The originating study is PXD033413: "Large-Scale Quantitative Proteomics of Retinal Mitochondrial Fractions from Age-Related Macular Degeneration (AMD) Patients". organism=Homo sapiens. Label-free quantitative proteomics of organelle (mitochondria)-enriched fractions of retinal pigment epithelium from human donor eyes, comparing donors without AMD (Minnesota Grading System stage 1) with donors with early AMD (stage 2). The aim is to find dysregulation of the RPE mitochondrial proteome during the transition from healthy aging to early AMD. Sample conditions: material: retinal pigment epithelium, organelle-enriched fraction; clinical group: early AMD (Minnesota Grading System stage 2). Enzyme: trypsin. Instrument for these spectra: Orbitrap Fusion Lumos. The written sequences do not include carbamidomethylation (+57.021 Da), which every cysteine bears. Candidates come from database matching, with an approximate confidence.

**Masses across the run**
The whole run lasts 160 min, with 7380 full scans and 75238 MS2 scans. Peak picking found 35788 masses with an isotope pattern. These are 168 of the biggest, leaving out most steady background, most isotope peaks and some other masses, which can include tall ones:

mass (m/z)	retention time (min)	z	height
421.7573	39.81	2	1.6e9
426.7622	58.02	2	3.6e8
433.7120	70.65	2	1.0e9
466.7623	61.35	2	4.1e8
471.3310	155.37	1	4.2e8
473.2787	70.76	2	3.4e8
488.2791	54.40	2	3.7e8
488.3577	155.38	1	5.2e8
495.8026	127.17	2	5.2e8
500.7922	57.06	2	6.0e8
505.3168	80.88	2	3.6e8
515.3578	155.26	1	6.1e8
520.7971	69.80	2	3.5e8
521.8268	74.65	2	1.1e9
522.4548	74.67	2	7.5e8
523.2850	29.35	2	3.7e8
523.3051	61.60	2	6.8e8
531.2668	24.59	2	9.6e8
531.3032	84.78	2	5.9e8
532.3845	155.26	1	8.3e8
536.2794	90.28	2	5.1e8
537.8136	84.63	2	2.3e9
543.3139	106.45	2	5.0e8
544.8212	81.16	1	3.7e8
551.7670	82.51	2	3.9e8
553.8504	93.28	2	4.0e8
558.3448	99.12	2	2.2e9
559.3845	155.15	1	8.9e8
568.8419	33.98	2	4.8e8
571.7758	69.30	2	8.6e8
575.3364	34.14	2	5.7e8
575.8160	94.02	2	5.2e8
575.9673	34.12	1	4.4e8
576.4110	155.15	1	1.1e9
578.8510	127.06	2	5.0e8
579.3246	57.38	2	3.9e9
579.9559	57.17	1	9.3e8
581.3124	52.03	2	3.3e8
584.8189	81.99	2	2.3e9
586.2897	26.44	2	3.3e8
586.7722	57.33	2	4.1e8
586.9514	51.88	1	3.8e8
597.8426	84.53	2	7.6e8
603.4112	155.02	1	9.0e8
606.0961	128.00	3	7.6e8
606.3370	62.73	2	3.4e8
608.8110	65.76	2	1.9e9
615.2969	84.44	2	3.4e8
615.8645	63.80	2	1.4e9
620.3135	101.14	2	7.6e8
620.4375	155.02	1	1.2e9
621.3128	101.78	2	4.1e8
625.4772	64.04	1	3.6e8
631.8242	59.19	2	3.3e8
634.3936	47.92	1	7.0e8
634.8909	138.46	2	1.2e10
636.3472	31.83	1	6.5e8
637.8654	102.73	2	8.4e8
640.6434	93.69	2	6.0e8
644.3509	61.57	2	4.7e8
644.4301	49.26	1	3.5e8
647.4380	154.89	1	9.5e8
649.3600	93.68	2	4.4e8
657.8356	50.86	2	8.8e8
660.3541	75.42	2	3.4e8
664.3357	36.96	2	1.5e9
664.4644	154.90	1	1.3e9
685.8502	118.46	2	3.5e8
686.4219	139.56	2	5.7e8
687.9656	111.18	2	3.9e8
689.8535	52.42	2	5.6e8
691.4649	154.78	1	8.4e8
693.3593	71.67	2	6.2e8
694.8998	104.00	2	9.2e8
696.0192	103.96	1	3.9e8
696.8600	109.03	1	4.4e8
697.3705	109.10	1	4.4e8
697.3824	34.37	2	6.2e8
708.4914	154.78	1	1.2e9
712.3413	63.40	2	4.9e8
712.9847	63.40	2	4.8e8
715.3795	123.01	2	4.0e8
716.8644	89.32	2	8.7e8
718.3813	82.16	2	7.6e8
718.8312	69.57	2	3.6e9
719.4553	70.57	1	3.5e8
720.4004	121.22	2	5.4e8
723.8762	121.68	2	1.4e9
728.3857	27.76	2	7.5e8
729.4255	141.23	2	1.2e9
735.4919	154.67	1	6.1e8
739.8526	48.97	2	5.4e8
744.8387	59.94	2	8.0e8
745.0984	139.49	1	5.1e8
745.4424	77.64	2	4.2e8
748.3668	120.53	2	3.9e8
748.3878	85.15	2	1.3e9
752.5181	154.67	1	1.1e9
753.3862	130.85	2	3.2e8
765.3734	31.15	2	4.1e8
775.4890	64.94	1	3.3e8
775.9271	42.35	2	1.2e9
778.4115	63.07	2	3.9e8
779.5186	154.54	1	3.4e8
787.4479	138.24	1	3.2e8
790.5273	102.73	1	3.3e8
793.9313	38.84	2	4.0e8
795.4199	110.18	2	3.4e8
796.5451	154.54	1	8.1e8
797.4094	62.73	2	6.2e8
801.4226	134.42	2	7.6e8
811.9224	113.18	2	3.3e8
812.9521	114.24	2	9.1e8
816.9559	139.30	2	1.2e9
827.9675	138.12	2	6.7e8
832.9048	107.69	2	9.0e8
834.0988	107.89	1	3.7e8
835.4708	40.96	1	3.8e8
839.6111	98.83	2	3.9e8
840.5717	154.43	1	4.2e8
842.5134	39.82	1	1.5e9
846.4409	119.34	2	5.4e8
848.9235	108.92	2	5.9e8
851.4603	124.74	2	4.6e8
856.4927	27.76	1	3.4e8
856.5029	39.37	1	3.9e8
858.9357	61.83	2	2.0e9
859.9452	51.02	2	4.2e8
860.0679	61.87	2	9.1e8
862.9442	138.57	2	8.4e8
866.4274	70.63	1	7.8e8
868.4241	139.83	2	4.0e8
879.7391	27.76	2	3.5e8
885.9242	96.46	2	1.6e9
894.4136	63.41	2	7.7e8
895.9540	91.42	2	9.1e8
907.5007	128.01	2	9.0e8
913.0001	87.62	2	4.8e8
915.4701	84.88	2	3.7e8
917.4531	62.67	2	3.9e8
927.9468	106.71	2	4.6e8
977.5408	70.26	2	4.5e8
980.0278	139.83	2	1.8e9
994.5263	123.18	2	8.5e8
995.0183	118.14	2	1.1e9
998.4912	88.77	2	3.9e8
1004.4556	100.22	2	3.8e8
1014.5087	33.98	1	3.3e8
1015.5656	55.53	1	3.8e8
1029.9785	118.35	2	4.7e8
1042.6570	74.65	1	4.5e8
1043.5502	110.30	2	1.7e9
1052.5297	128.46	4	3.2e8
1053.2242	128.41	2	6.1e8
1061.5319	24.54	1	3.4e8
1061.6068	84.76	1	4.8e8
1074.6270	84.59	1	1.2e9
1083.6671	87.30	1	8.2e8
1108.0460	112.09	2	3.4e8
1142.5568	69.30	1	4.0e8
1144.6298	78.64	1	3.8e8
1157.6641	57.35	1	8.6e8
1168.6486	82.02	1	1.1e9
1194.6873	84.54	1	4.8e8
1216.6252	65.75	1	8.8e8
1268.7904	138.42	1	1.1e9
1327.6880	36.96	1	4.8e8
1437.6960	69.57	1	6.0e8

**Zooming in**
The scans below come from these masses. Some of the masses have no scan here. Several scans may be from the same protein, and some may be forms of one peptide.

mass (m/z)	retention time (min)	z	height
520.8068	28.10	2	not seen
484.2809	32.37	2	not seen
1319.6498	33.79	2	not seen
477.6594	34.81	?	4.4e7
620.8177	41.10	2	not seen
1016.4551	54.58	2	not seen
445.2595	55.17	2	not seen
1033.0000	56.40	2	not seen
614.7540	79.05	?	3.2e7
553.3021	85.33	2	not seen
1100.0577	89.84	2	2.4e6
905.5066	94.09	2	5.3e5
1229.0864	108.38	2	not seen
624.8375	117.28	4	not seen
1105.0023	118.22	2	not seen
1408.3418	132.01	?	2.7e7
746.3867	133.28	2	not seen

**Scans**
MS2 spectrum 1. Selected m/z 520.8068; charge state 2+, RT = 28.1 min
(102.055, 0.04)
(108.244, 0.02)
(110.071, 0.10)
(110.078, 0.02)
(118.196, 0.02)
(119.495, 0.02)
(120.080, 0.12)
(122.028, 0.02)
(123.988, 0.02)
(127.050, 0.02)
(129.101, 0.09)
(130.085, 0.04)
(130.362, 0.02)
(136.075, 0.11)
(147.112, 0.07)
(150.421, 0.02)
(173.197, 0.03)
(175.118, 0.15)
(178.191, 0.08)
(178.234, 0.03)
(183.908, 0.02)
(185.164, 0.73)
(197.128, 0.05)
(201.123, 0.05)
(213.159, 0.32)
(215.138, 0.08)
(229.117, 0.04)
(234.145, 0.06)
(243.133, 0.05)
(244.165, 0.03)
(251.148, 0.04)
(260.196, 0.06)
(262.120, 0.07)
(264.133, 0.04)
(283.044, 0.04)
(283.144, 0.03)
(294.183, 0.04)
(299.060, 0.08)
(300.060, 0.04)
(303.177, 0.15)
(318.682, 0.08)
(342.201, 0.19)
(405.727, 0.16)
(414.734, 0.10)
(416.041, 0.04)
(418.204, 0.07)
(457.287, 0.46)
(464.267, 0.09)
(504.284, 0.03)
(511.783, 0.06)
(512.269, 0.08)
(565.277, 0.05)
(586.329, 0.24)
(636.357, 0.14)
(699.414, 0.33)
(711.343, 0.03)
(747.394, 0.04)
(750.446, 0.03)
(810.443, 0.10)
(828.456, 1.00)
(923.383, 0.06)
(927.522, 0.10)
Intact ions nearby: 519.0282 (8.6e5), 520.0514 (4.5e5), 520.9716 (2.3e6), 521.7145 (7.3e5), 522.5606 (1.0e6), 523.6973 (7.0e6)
Best hit: LVEIEPGKR, probability 99%
Source protein: Ras-related protein Rab-39B (RAB39B, Q96DA2)
Explained peaks: imm E = 102.055; y(1) = 175.118; a(2) = 185.164; internal VE-CO = 201.123; b(2) = 213.159; internal EI-CO = 215.138; internal VE = 229.117; internal EI = 243.133; b(3) = 342.201; y(7)-H2O++ = 405.727; y(7)++ = 414.734; y(4) = 457.287; y(8)++ = 464.267; y(5) = 586.329; y(6) = 699.414; y(7)-H2O = 810.443; y(7) = 828.456; y(8) = 927.522

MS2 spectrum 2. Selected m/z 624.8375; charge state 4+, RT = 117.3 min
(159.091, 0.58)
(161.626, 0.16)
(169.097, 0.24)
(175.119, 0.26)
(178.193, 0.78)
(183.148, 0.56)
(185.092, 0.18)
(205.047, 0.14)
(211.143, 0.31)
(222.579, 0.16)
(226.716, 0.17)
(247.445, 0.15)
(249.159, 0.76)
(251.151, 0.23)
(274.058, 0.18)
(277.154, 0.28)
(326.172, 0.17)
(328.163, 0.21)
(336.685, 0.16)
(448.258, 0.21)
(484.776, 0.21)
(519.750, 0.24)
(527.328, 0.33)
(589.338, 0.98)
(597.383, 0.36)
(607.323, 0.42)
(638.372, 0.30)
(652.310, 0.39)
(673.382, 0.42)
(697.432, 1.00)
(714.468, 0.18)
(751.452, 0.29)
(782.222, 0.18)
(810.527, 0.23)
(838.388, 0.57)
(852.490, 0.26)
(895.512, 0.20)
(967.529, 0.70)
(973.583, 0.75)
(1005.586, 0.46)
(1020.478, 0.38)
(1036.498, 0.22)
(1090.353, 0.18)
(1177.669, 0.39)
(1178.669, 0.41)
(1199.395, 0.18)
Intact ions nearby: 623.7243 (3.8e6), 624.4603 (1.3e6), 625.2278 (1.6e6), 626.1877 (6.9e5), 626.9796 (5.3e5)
Best hit: IHSEGQWVTLPAPLDTINVHLR, probability 99%
Source protein: Lysosomal alpha-glucosidase (GAA, P10253)
Explained peaks: imm W = 159.091; y(1) = 175.119; b(2) = 251.151; internal PLD = 326.172; b(9)++ = 519.750; y(10)++ = 589.338; y(5) = 638.372; b(6) = 652.310; y(12)++ = 673.382; y(6) = 751.452; b(7) = 838.388; y(7) = 852.490; y(8) = 967.529; b(9)-H2O = 1020.478; y(10) = 1177.669; y(10) isotope = 1178.669

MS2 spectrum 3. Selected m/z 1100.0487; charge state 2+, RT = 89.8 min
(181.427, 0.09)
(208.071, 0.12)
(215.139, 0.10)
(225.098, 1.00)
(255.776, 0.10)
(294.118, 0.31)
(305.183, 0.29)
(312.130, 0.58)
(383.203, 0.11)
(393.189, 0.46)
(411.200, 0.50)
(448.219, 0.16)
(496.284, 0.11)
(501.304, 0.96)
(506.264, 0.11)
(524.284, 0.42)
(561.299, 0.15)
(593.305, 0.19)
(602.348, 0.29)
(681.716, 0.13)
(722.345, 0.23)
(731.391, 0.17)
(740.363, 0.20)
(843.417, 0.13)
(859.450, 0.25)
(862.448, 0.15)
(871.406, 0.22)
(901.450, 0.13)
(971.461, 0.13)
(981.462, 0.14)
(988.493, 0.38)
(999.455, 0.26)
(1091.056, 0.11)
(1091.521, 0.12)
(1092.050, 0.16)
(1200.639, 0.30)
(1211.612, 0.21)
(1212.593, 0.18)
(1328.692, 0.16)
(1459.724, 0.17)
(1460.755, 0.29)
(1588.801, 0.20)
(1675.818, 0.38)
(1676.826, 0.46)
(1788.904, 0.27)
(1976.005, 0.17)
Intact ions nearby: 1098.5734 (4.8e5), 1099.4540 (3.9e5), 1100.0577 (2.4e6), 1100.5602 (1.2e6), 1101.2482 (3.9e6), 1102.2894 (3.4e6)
Best hit: SHSVLSEMQVIEQETPVSAK, probability 99%
Source protein: ADP-ribosylation factor GTPase-activating protein 2 (ARFGAP2, Q8N6H7)
Explained peaks: b(2) = 225.098; b(3)-H2O = 294.118; y(3) = 305.183; b(3) = 312.130; a(4) = 383.203; b(4)-H2O = 393.189; b(4) = 411.200; a(5) = 496.284; y(5) = 501.304; b(5)-H2O = 506.264; b(5) = 524.284; b(6)-H2O = 593.305; y(6) = 602.348; b(7)-H2O = 722.345; y(7) = 731.391; b(7) = 740.363; y(8) = 859.450; b(8) = 871.406; y(9)-NH3 = 971.461; b(9)-H2O = 981.462; y(9) = 988.493; b(9) = 999.455; prec-H2O++ = 1091.056; prec-NH3++ = 1091.521; y(11) = 1200.639; b(11) = 1211.612; y(12) = 1328.692; y(13) = 1459.724; y(14) = 1588.801; y(15) = 1675.818; y(15) isotope = 1676.826; y(16) = 1788.904

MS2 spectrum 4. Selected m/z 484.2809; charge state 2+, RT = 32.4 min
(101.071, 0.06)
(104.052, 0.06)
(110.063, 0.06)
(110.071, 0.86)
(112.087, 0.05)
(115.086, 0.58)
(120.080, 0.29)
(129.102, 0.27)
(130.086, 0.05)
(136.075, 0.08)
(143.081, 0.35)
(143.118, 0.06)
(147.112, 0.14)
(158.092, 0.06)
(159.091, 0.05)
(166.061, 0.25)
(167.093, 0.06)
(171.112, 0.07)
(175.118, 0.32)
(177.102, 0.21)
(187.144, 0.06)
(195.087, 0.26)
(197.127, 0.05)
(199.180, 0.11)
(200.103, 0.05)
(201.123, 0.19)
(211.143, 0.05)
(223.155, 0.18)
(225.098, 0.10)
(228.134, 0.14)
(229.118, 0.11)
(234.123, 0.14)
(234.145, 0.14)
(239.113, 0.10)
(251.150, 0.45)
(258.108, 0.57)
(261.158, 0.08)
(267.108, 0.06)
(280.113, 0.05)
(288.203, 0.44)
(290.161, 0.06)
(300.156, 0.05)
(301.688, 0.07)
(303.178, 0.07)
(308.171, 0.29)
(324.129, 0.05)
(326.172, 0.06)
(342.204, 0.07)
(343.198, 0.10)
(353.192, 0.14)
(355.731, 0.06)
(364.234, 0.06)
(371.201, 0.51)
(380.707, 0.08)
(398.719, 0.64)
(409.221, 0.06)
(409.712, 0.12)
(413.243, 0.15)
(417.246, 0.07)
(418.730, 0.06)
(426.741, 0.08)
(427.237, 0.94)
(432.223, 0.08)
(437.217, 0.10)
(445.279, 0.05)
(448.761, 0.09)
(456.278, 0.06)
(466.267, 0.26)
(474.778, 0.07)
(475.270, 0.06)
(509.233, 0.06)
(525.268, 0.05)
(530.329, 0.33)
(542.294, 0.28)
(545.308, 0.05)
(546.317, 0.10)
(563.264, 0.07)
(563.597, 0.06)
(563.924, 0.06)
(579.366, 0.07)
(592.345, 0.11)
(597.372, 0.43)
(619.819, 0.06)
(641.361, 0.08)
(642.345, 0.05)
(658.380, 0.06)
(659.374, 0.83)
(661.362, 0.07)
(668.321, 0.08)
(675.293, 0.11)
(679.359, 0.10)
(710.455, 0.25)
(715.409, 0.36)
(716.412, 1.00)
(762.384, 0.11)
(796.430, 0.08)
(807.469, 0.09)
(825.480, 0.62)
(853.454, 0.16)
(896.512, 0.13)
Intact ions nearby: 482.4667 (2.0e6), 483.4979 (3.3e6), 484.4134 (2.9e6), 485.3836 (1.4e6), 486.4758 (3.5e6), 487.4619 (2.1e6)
Best hit: AADLLLHSK, probability 99%
Source protein: Sortilin-related receptor (SORL1, Q92673)
Explained peaks: imm H = 110.071; a(2) = 115.086; y(1)-H2O = 129.102; y(1)-NH3 = 130.086; b(2) = 143.081; y(1) = 147.112; y(2) = 234.145; b(3) = 258.108; internal ADL = 300.156; y(3)-H2O = 353.192; y(6)++ = 355.731; internal LLH = 364.234; y(3) = 371.201; y(7)++ = 413.243; y(8)++ = 448.761; b(5)-H2O = 466.267; prec-H2O++ = 475.270; y(5)-H2O = 579.366; y(6) = 710.455; b(7)-H2O = 716.412; y(7)-H2O = 807.469; y(7) = 825.480; y(8) = 896.512

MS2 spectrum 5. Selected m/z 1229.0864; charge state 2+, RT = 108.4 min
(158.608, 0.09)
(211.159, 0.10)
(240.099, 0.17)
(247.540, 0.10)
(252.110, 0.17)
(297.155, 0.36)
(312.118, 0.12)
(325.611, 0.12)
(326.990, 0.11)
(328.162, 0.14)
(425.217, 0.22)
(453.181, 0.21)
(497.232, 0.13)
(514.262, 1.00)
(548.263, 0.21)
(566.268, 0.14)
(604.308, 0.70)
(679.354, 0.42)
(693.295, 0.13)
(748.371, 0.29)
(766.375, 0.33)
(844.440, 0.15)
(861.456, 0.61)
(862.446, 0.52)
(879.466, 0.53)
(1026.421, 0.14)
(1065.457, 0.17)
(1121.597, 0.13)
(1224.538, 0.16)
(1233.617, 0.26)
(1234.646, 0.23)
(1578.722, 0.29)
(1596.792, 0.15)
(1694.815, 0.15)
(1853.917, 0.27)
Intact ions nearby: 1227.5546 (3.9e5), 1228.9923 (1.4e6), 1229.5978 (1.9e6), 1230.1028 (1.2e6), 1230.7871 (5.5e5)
Best hit: NHNSLLSLPQEPYSFSEPAQQA, probability 90%
Source protein: Lysosomal alpha-glucosidase (GAA, P10253)
Explained peaks: b(2) = 252.110; internal PAQ = 297.155; y(3)-H2O = 328.162; b(4) = 453.181; y(5)-NH3 = 497.232; y(5) = 514.262; b(5)-H2O = 548.263; b(5) = 566.268; b(6) = 679.354; b(7)-H2O = 748.371; b(7) = 766.375; b(8)-H2O = 861.456; b(8)-NH3 = 862.446; b(8) = 879.466; y(11) = 1224.538; b(11) = 1233.617; y(14) = 1578.722

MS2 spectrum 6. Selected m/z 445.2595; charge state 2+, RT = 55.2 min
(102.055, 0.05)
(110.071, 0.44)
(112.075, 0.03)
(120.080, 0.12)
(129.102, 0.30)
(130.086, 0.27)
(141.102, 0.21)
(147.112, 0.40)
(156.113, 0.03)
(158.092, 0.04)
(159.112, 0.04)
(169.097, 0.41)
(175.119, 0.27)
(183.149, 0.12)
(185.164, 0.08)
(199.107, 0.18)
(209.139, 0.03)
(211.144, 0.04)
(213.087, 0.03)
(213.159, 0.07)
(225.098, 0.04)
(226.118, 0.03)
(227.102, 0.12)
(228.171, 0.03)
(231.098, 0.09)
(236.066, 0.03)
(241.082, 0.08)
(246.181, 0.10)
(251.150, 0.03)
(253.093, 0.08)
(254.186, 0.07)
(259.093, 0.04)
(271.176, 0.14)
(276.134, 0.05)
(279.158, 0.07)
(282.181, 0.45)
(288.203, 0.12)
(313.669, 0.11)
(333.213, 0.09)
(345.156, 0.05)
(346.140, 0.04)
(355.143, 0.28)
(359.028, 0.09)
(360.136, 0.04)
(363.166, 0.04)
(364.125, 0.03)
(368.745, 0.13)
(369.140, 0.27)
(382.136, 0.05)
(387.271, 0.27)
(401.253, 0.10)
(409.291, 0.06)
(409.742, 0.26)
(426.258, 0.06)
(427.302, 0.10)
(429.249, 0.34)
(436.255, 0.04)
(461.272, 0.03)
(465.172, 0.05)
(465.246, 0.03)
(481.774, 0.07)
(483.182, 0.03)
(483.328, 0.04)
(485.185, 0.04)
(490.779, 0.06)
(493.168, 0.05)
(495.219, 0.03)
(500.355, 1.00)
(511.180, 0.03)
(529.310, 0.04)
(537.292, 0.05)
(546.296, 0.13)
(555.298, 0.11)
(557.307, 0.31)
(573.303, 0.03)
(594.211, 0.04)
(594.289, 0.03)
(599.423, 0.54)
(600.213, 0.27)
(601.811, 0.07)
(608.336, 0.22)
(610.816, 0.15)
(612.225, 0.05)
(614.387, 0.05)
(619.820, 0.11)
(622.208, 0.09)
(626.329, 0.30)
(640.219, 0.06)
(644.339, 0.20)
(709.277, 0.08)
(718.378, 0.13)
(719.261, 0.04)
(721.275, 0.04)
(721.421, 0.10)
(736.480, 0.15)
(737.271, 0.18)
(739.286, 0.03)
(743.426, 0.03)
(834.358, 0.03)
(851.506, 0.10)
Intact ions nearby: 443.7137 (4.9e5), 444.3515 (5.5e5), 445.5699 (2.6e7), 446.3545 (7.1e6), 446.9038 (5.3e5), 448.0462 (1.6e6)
Best hit: PALFQSVK, probability 99%
Source protein: Phosphatidylinositol transfer protein beta isoform (PITPNB, P48739)
Explained peaks: imm F = 120.080; y(1)-H2O = 129.102; y(1)-NH3 = 130.086; a(2) = 141.102; y(1) = 147.112; b(2) = 169.097; y(2)-H2O = 228.171; y(2) = 246.181; a(3) = 254.186; b(3) = 282.181; y(3) = 333.213; internal FQS-H2O = 345.156; internal FQS = 363.166; a(4) = 401.253; b(4) = 429.249; prec-H2O++ = 436.255; y(4) = 461.272; a(5) = 529.310; b(5) = 557.307; y(5) = 608.336; b(6)-H2O = 626.329; b(6) = 644.339; y(6) = 721.421

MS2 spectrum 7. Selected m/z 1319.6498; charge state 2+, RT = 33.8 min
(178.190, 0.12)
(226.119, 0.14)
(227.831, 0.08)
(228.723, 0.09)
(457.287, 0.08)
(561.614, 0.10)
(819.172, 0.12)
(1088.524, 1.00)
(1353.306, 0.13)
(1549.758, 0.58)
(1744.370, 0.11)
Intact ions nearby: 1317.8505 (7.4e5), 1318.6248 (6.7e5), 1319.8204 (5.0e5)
Best hit: VANCSLGTATIISENLNNEVMMKK at M+1, probability 20%; or VAN[+0.9840]CSLGTATIISENLNNEVMMKK, probability 5%; or something else, probability 75%
Either deamidation, or the instrument picked a heavier isotope.
Source protein: Rab11 family-interacting protein 1 (RAB11FIP1, Q6WKZ4), if the peptide is right
Explained peaks (first sequence): b(11) = 1088.524; y(13) = 1549.758

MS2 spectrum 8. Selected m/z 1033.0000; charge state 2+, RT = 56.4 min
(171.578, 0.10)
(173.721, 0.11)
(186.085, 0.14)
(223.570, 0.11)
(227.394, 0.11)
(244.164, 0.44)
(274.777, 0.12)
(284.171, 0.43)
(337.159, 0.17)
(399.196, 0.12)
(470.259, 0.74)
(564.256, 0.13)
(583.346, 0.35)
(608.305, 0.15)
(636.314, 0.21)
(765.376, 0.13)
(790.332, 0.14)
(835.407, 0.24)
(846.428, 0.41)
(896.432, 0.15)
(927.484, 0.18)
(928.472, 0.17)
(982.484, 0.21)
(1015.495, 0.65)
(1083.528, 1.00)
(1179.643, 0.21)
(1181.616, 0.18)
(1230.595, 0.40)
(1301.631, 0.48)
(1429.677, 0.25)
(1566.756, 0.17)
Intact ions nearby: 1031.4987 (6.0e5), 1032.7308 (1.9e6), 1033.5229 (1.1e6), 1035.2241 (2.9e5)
Best hit: GAVEAAHQAFPGWAGQSPGAR, probability 90%
Source protein: Aldehyde dehydrogenase family 16 member A1 (ALDH16A1, Q8IZ83)
Explained peaks: internal AHQ = 337.159; b(7) = 636.314; b(9) = 835.407; b(10) = 982.484; y(11) = 1083.528; y(12) = 1230.595; y(13) = 1301.631; y(14) = 1429.677; y(15) = 1566.756

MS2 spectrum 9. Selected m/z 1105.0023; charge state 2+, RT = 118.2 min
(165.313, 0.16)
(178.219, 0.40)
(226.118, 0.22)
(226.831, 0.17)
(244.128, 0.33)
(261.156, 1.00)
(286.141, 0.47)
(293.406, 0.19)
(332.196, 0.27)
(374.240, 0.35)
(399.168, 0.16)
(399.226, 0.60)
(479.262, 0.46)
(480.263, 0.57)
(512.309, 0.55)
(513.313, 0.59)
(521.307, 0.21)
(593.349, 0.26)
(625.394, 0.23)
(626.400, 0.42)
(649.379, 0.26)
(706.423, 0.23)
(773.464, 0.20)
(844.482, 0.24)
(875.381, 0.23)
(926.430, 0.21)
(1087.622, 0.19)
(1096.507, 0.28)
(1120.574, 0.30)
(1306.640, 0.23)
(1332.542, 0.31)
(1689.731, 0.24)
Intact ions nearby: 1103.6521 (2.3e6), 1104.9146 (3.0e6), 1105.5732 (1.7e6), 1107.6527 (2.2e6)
Best hit: ELDTFCHWNELDQFINK, probability 99%
Source protein: Cell cycle progression protein 1 (CCPG1, Q9ULG6)
Explained peaks: y(2)-NH3 = 244.128; y(2) = 261.156; y(3) = 374.240; y(4) = 521.307; y(5) = 649.379; y(14)++ = 926.430; prec-NH3++ = 1096.507; y(9) = 1120.574; y(10) = 1306.640; b(10) = 1332.542

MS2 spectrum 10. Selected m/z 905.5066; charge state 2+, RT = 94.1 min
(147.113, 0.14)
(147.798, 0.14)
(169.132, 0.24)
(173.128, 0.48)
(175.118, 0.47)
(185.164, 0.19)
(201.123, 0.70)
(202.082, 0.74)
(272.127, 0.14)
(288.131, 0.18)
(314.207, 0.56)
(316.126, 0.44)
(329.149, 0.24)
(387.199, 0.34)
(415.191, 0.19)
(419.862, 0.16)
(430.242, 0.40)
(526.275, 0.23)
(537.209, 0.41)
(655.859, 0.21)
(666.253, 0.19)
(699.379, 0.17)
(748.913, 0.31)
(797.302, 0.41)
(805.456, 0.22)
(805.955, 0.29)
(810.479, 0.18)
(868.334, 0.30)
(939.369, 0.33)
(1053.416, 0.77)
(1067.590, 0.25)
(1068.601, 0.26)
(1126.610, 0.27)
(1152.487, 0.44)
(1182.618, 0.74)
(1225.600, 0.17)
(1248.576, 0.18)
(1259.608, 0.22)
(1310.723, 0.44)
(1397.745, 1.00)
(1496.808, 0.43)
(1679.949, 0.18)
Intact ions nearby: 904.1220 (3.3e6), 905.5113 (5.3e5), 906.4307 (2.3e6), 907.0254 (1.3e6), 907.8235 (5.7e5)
Best hit: TVIVSKDEQYLFLVR, probability 99%
Source protein: Sortilin-related receptor (SORL1, Q92673)
Explained peaks: a(2) = 173.128; y(1) = 175.118; b(2) = 201.123; b(3) = 314.207; y(10)++ = 655.859; y(11)++ = 699.379; y(12)++ = 748.913; y(13)++ = 805.456; y(13)++ isotope = 805.955; y(6) = 810.479; y(8) = 1067.590; y(8) isotope = 1068.601; y(9) = 1182.618; y(10) = 1310.723; y(11) = 1397.745; y(12) = 1496.808

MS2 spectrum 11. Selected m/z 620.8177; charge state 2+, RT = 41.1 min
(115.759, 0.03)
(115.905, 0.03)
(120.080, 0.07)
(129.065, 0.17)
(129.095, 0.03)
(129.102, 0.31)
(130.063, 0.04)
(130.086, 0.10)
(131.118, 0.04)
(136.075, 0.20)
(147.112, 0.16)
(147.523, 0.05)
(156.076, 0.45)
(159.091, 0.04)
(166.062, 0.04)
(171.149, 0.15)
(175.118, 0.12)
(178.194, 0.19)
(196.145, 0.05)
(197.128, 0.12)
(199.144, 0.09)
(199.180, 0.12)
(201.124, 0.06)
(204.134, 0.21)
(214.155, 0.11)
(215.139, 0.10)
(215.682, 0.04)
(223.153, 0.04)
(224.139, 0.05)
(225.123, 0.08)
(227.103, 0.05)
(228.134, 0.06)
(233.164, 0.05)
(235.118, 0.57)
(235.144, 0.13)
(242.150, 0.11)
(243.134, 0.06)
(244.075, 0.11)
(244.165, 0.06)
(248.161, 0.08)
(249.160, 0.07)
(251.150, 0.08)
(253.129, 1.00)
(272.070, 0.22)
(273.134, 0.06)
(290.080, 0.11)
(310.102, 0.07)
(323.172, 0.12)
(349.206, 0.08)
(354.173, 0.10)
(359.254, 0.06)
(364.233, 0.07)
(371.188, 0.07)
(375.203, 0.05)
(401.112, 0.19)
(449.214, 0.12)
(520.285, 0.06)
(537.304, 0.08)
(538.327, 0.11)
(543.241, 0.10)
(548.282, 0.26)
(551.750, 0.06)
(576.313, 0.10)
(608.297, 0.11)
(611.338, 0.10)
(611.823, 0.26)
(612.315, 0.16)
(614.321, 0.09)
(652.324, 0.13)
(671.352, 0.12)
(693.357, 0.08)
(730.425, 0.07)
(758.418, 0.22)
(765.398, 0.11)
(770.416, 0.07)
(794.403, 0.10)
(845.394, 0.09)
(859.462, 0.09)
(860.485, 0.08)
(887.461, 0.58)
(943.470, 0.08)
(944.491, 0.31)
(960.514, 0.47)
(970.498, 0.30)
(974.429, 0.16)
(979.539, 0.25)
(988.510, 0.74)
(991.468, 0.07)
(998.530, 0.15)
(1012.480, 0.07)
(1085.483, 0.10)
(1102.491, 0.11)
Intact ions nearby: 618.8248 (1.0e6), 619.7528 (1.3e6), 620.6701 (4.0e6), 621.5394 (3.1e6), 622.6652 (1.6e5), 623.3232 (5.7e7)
Best hit: RYEVPLETPH, probability 99%
Source protein: Lysosomal alpha-glucosidase (GAA, P10253)
Explained peaks: imm Y = 136.075; y(1) = 156.076; y(2)-H2O = 235.118; y(2) = 253.129; b(5)++ = 323.172; y(3) = 354.173; b(3) = 449.214; a(4) = 520.285; b(4) = 548.282; y(6) = 693.357; a(6) = 730.425; b(6) = 758.418; a(7) = 859.462; b(7) = 887.461; a(8) = 960.514; b(8)-H2O = 970.498; b(8) = 988.510

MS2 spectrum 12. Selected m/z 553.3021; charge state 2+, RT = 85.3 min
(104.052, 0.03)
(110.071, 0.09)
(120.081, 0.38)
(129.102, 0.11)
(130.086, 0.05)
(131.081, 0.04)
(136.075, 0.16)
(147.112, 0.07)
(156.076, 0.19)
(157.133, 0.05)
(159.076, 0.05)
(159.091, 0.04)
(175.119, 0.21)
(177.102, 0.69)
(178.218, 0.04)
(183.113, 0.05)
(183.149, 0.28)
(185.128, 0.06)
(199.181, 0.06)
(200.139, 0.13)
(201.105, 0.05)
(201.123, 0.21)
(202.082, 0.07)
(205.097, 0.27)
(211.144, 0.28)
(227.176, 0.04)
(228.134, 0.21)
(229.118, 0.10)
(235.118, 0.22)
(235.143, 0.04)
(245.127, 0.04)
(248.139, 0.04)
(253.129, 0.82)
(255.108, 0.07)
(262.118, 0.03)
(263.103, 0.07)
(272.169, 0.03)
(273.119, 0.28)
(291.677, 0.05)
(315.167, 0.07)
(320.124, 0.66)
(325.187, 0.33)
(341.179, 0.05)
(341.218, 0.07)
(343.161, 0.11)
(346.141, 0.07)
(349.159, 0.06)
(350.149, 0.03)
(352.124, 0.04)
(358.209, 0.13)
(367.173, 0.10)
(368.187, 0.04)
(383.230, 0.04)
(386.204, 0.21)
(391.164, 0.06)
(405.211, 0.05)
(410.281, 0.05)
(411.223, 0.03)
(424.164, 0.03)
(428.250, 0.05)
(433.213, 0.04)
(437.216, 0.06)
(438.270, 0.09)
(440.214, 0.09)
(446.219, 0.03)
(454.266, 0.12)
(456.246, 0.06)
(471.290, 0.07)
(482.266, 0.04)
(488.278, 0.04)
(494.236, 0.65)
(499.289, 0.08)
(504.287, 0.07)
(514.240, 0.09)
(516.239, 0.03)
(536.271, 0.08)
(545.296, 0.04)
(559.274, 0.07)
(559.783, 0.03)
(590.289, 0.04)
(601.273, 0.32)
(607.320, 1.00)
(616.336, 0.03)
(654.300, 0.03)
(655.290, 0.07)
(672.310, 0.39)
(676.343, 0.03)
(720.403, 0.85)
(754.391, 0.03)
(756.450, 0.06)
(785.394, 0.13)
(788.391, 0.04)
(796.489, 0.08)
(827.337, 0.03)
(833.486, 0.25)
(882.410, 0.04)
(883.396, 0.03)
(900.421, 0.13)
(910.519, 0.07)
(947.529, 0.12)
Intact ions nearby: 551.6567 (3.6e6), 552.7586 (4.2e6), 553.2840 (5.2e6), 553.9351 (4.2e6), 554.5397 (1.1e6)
Best hit: ASNLLLGFDR, probability 99%
Source protein: Sortilin-related receptor (SORL1, Q92673)
Explained peaks: imm F = 120.081; a(2) = 131.081; b(2) = 159.076; y(1) = 175.119; a(3) = 245.127; b(3)-H2O = 255.108; b(3) = 273.119; internal SNL = 315.167; internal GFD = 320.124; internal NLL = 341.218; a(4) = 358.209; b(4) = 386.204; internal SNLL = 428.250; y(3) = 437.216; a(5) = 471.290; y(4) = 494.236; b(5) = 499.289; y(5)-NH3 = 590.289; y(5) = 607.320; y(6) = 720.403; y(7) = 833.486; y(8) = 947.529

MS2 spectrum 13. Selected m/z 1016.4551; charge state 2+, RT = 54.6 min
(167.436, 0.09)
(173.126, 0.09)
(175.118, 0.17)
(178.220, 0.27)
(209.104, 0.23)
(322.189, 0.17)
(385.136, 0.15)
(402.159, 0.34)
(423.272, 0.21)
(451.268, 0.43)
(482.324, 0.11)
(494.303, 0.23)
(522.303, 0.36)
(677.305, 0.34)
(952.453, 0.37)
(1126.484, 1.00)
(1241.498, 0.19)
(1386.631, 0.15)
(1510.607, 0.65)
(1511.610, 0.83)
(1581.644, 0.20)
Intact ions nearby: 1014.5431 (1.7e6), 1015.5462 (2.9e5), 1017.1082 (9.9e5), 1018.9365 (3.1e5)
Best hit: SILHAPGDDPMGYESSAER, probability 90%
Source protein: Ubiquitin-conjugating enzyme E2 G2 (UBE2G2, P60604)
Explained peaks: a(2) = 173.126; y(1) = 175.118; internal HA = 209.104; internal LHA = 322.189; internal PGDD = 385.136; a(4) = 423.272; b(4) = 451.268; b(5) = 522.303; y(10) = 1126.484; y(11) = 1241.498; y(14) = 1510.607; y(14) isotope = 1511.610; y(15) = 1581.644

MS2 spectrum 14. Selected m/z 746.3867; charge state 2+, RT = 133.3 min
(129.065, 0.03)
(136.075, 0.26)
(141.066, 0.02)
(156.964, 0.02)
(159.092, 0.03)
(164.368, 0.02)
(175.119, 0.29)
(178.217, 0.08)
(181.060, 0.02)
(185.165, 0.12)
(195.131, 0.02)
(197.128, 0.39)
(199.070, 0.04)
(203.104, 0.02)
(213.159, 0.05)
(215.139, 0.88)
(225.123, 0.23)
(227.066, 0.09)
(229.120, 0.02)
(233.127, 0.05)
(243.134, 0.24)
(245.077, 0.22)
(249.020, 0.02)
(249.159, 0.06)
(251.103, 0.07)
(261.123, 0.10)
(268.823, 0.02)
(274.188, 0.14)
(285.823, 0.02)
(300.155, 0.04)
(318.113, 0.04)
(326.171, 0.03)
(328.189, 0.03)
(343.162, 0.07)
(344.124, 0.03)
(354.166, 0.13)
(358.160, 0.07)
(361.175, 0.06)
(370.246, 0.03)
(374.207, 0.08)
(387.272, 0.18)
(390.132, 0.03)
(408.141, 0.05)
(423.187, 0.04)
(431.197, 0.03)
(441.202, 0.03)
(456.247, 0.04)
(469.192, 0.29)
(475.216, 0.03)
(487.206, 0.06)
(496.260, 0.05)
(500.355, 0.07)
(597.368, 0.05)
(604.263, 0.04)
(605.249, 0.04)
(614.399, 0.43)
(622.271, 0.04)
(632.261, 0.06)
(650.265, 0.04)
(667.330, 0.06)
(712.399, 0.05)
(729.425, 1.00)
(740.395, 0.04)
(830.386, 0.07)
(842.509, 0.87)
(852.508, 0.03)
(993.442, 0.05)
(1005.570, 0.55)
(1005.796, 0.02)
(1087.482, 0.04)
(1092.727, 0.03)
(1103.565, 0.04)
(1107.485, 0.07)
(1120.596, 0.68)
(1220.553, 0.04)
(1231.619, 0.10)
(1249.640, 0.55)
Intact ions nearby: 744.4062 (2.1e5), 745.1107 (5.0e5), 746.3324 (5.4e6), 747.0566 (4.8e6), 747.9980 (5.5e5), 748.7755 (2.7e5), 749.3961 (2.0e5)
Best hit: ELEDYIDNLLVR, probability 99%
Source protein: Rab11 family-interacting protein 1 (RAB11FIP1, Q6WKZ4) (or a close relative)
Explained peaks: imm Y = 136.075; y(1) = 175.119; internal LV-CO = 185.165; internal LV = 213.159; a(2) = 215.139; b(2)-H2O = 225.123; internal ED-H2O = 227.066; internal ID = 229.120; b(2) = 243.134; internal ED = 245.077; y(2) = 274.188; internal IDN = 343.162; b(3)-H2O = 354.166; internal LED = 358.160; y(3)-NH3 = 370.246; y(3) = 387.272; internal EDY-H2O = 390.132; internal EDY = 408.141; internal IDNL = 456.247; b(4)-H2O = 469.192; b(4) = 487.206; y(4) = 500.355; y(5)-NH3 = 597.368; y(5) = 614.399; a(5) = 622.271; b(5)-H2O = 632.261; b(5) = 650.265; y(6)-NH3 = 712.399; y(6) = 729.425; y(7) = 842.509; y(8) = 1005.570; y(9)-NH3 = 1103.565; y(9) = 1120.596; y(10) = 1249.640

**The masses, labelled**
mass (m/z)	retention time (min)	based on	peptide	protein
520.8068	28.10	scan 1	LVEIEPGKR	RAB39B
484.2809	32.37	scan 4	AADLLLHSK	SORL1
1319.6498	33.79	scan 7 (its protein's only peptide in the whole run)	VANCSLGTATIISENLNNEVMMKK at M+1 (only a guess)	RAB11FIP1, if the peptide is right (rests on one peptide)
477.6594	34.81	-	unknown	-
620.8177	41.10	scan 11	RYEVPLETPH	GAA
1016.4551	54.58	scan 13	SILHAPGDDPMGYESSAER	UBE2G2
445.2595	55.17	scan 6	PALFQSVK	PITPNB
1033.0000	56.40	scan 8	GAVEAAHQAFPGWAGQSPGAR	ALDH16A1
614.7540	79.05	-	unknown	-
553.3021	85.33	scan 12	ASNLLLGFDR	SORL1
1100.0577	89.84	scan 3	SHSVLSEMQVIEQETPVSAK	ARFGAP2
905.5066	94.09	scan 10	TVIVSKDEQYLFLVR	SORL1
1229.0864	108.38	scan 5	NHNSLLSLPQEPYSFSEPAQQA	GAA
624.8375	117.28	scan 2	IHSEGQWVTLPAPLDTINVHLR	GAA
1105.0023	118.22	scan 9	ELDTFCHWNELDQFINK	CCPG1
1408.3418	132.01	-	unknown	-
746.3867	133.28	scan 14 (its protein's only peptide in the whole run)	ELEDYIDNLLVR	RAB11FIP1 (or a close relative) (rests on one peptide)

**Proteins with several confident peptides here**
- Scans 2, 5 and 11: 3 peptides of Lysosomal alpha-glucosidase (GAA, P10253). These scans cover residues 190-199, 673-694 and 798-819 of its 952 residues.
- Scans 4, 10 and 12: 3 peptides of Sortilin-related receptor (SORL1, Q92673). These scans cover residues 206-224 and 1896-1910 of its 2214 residues.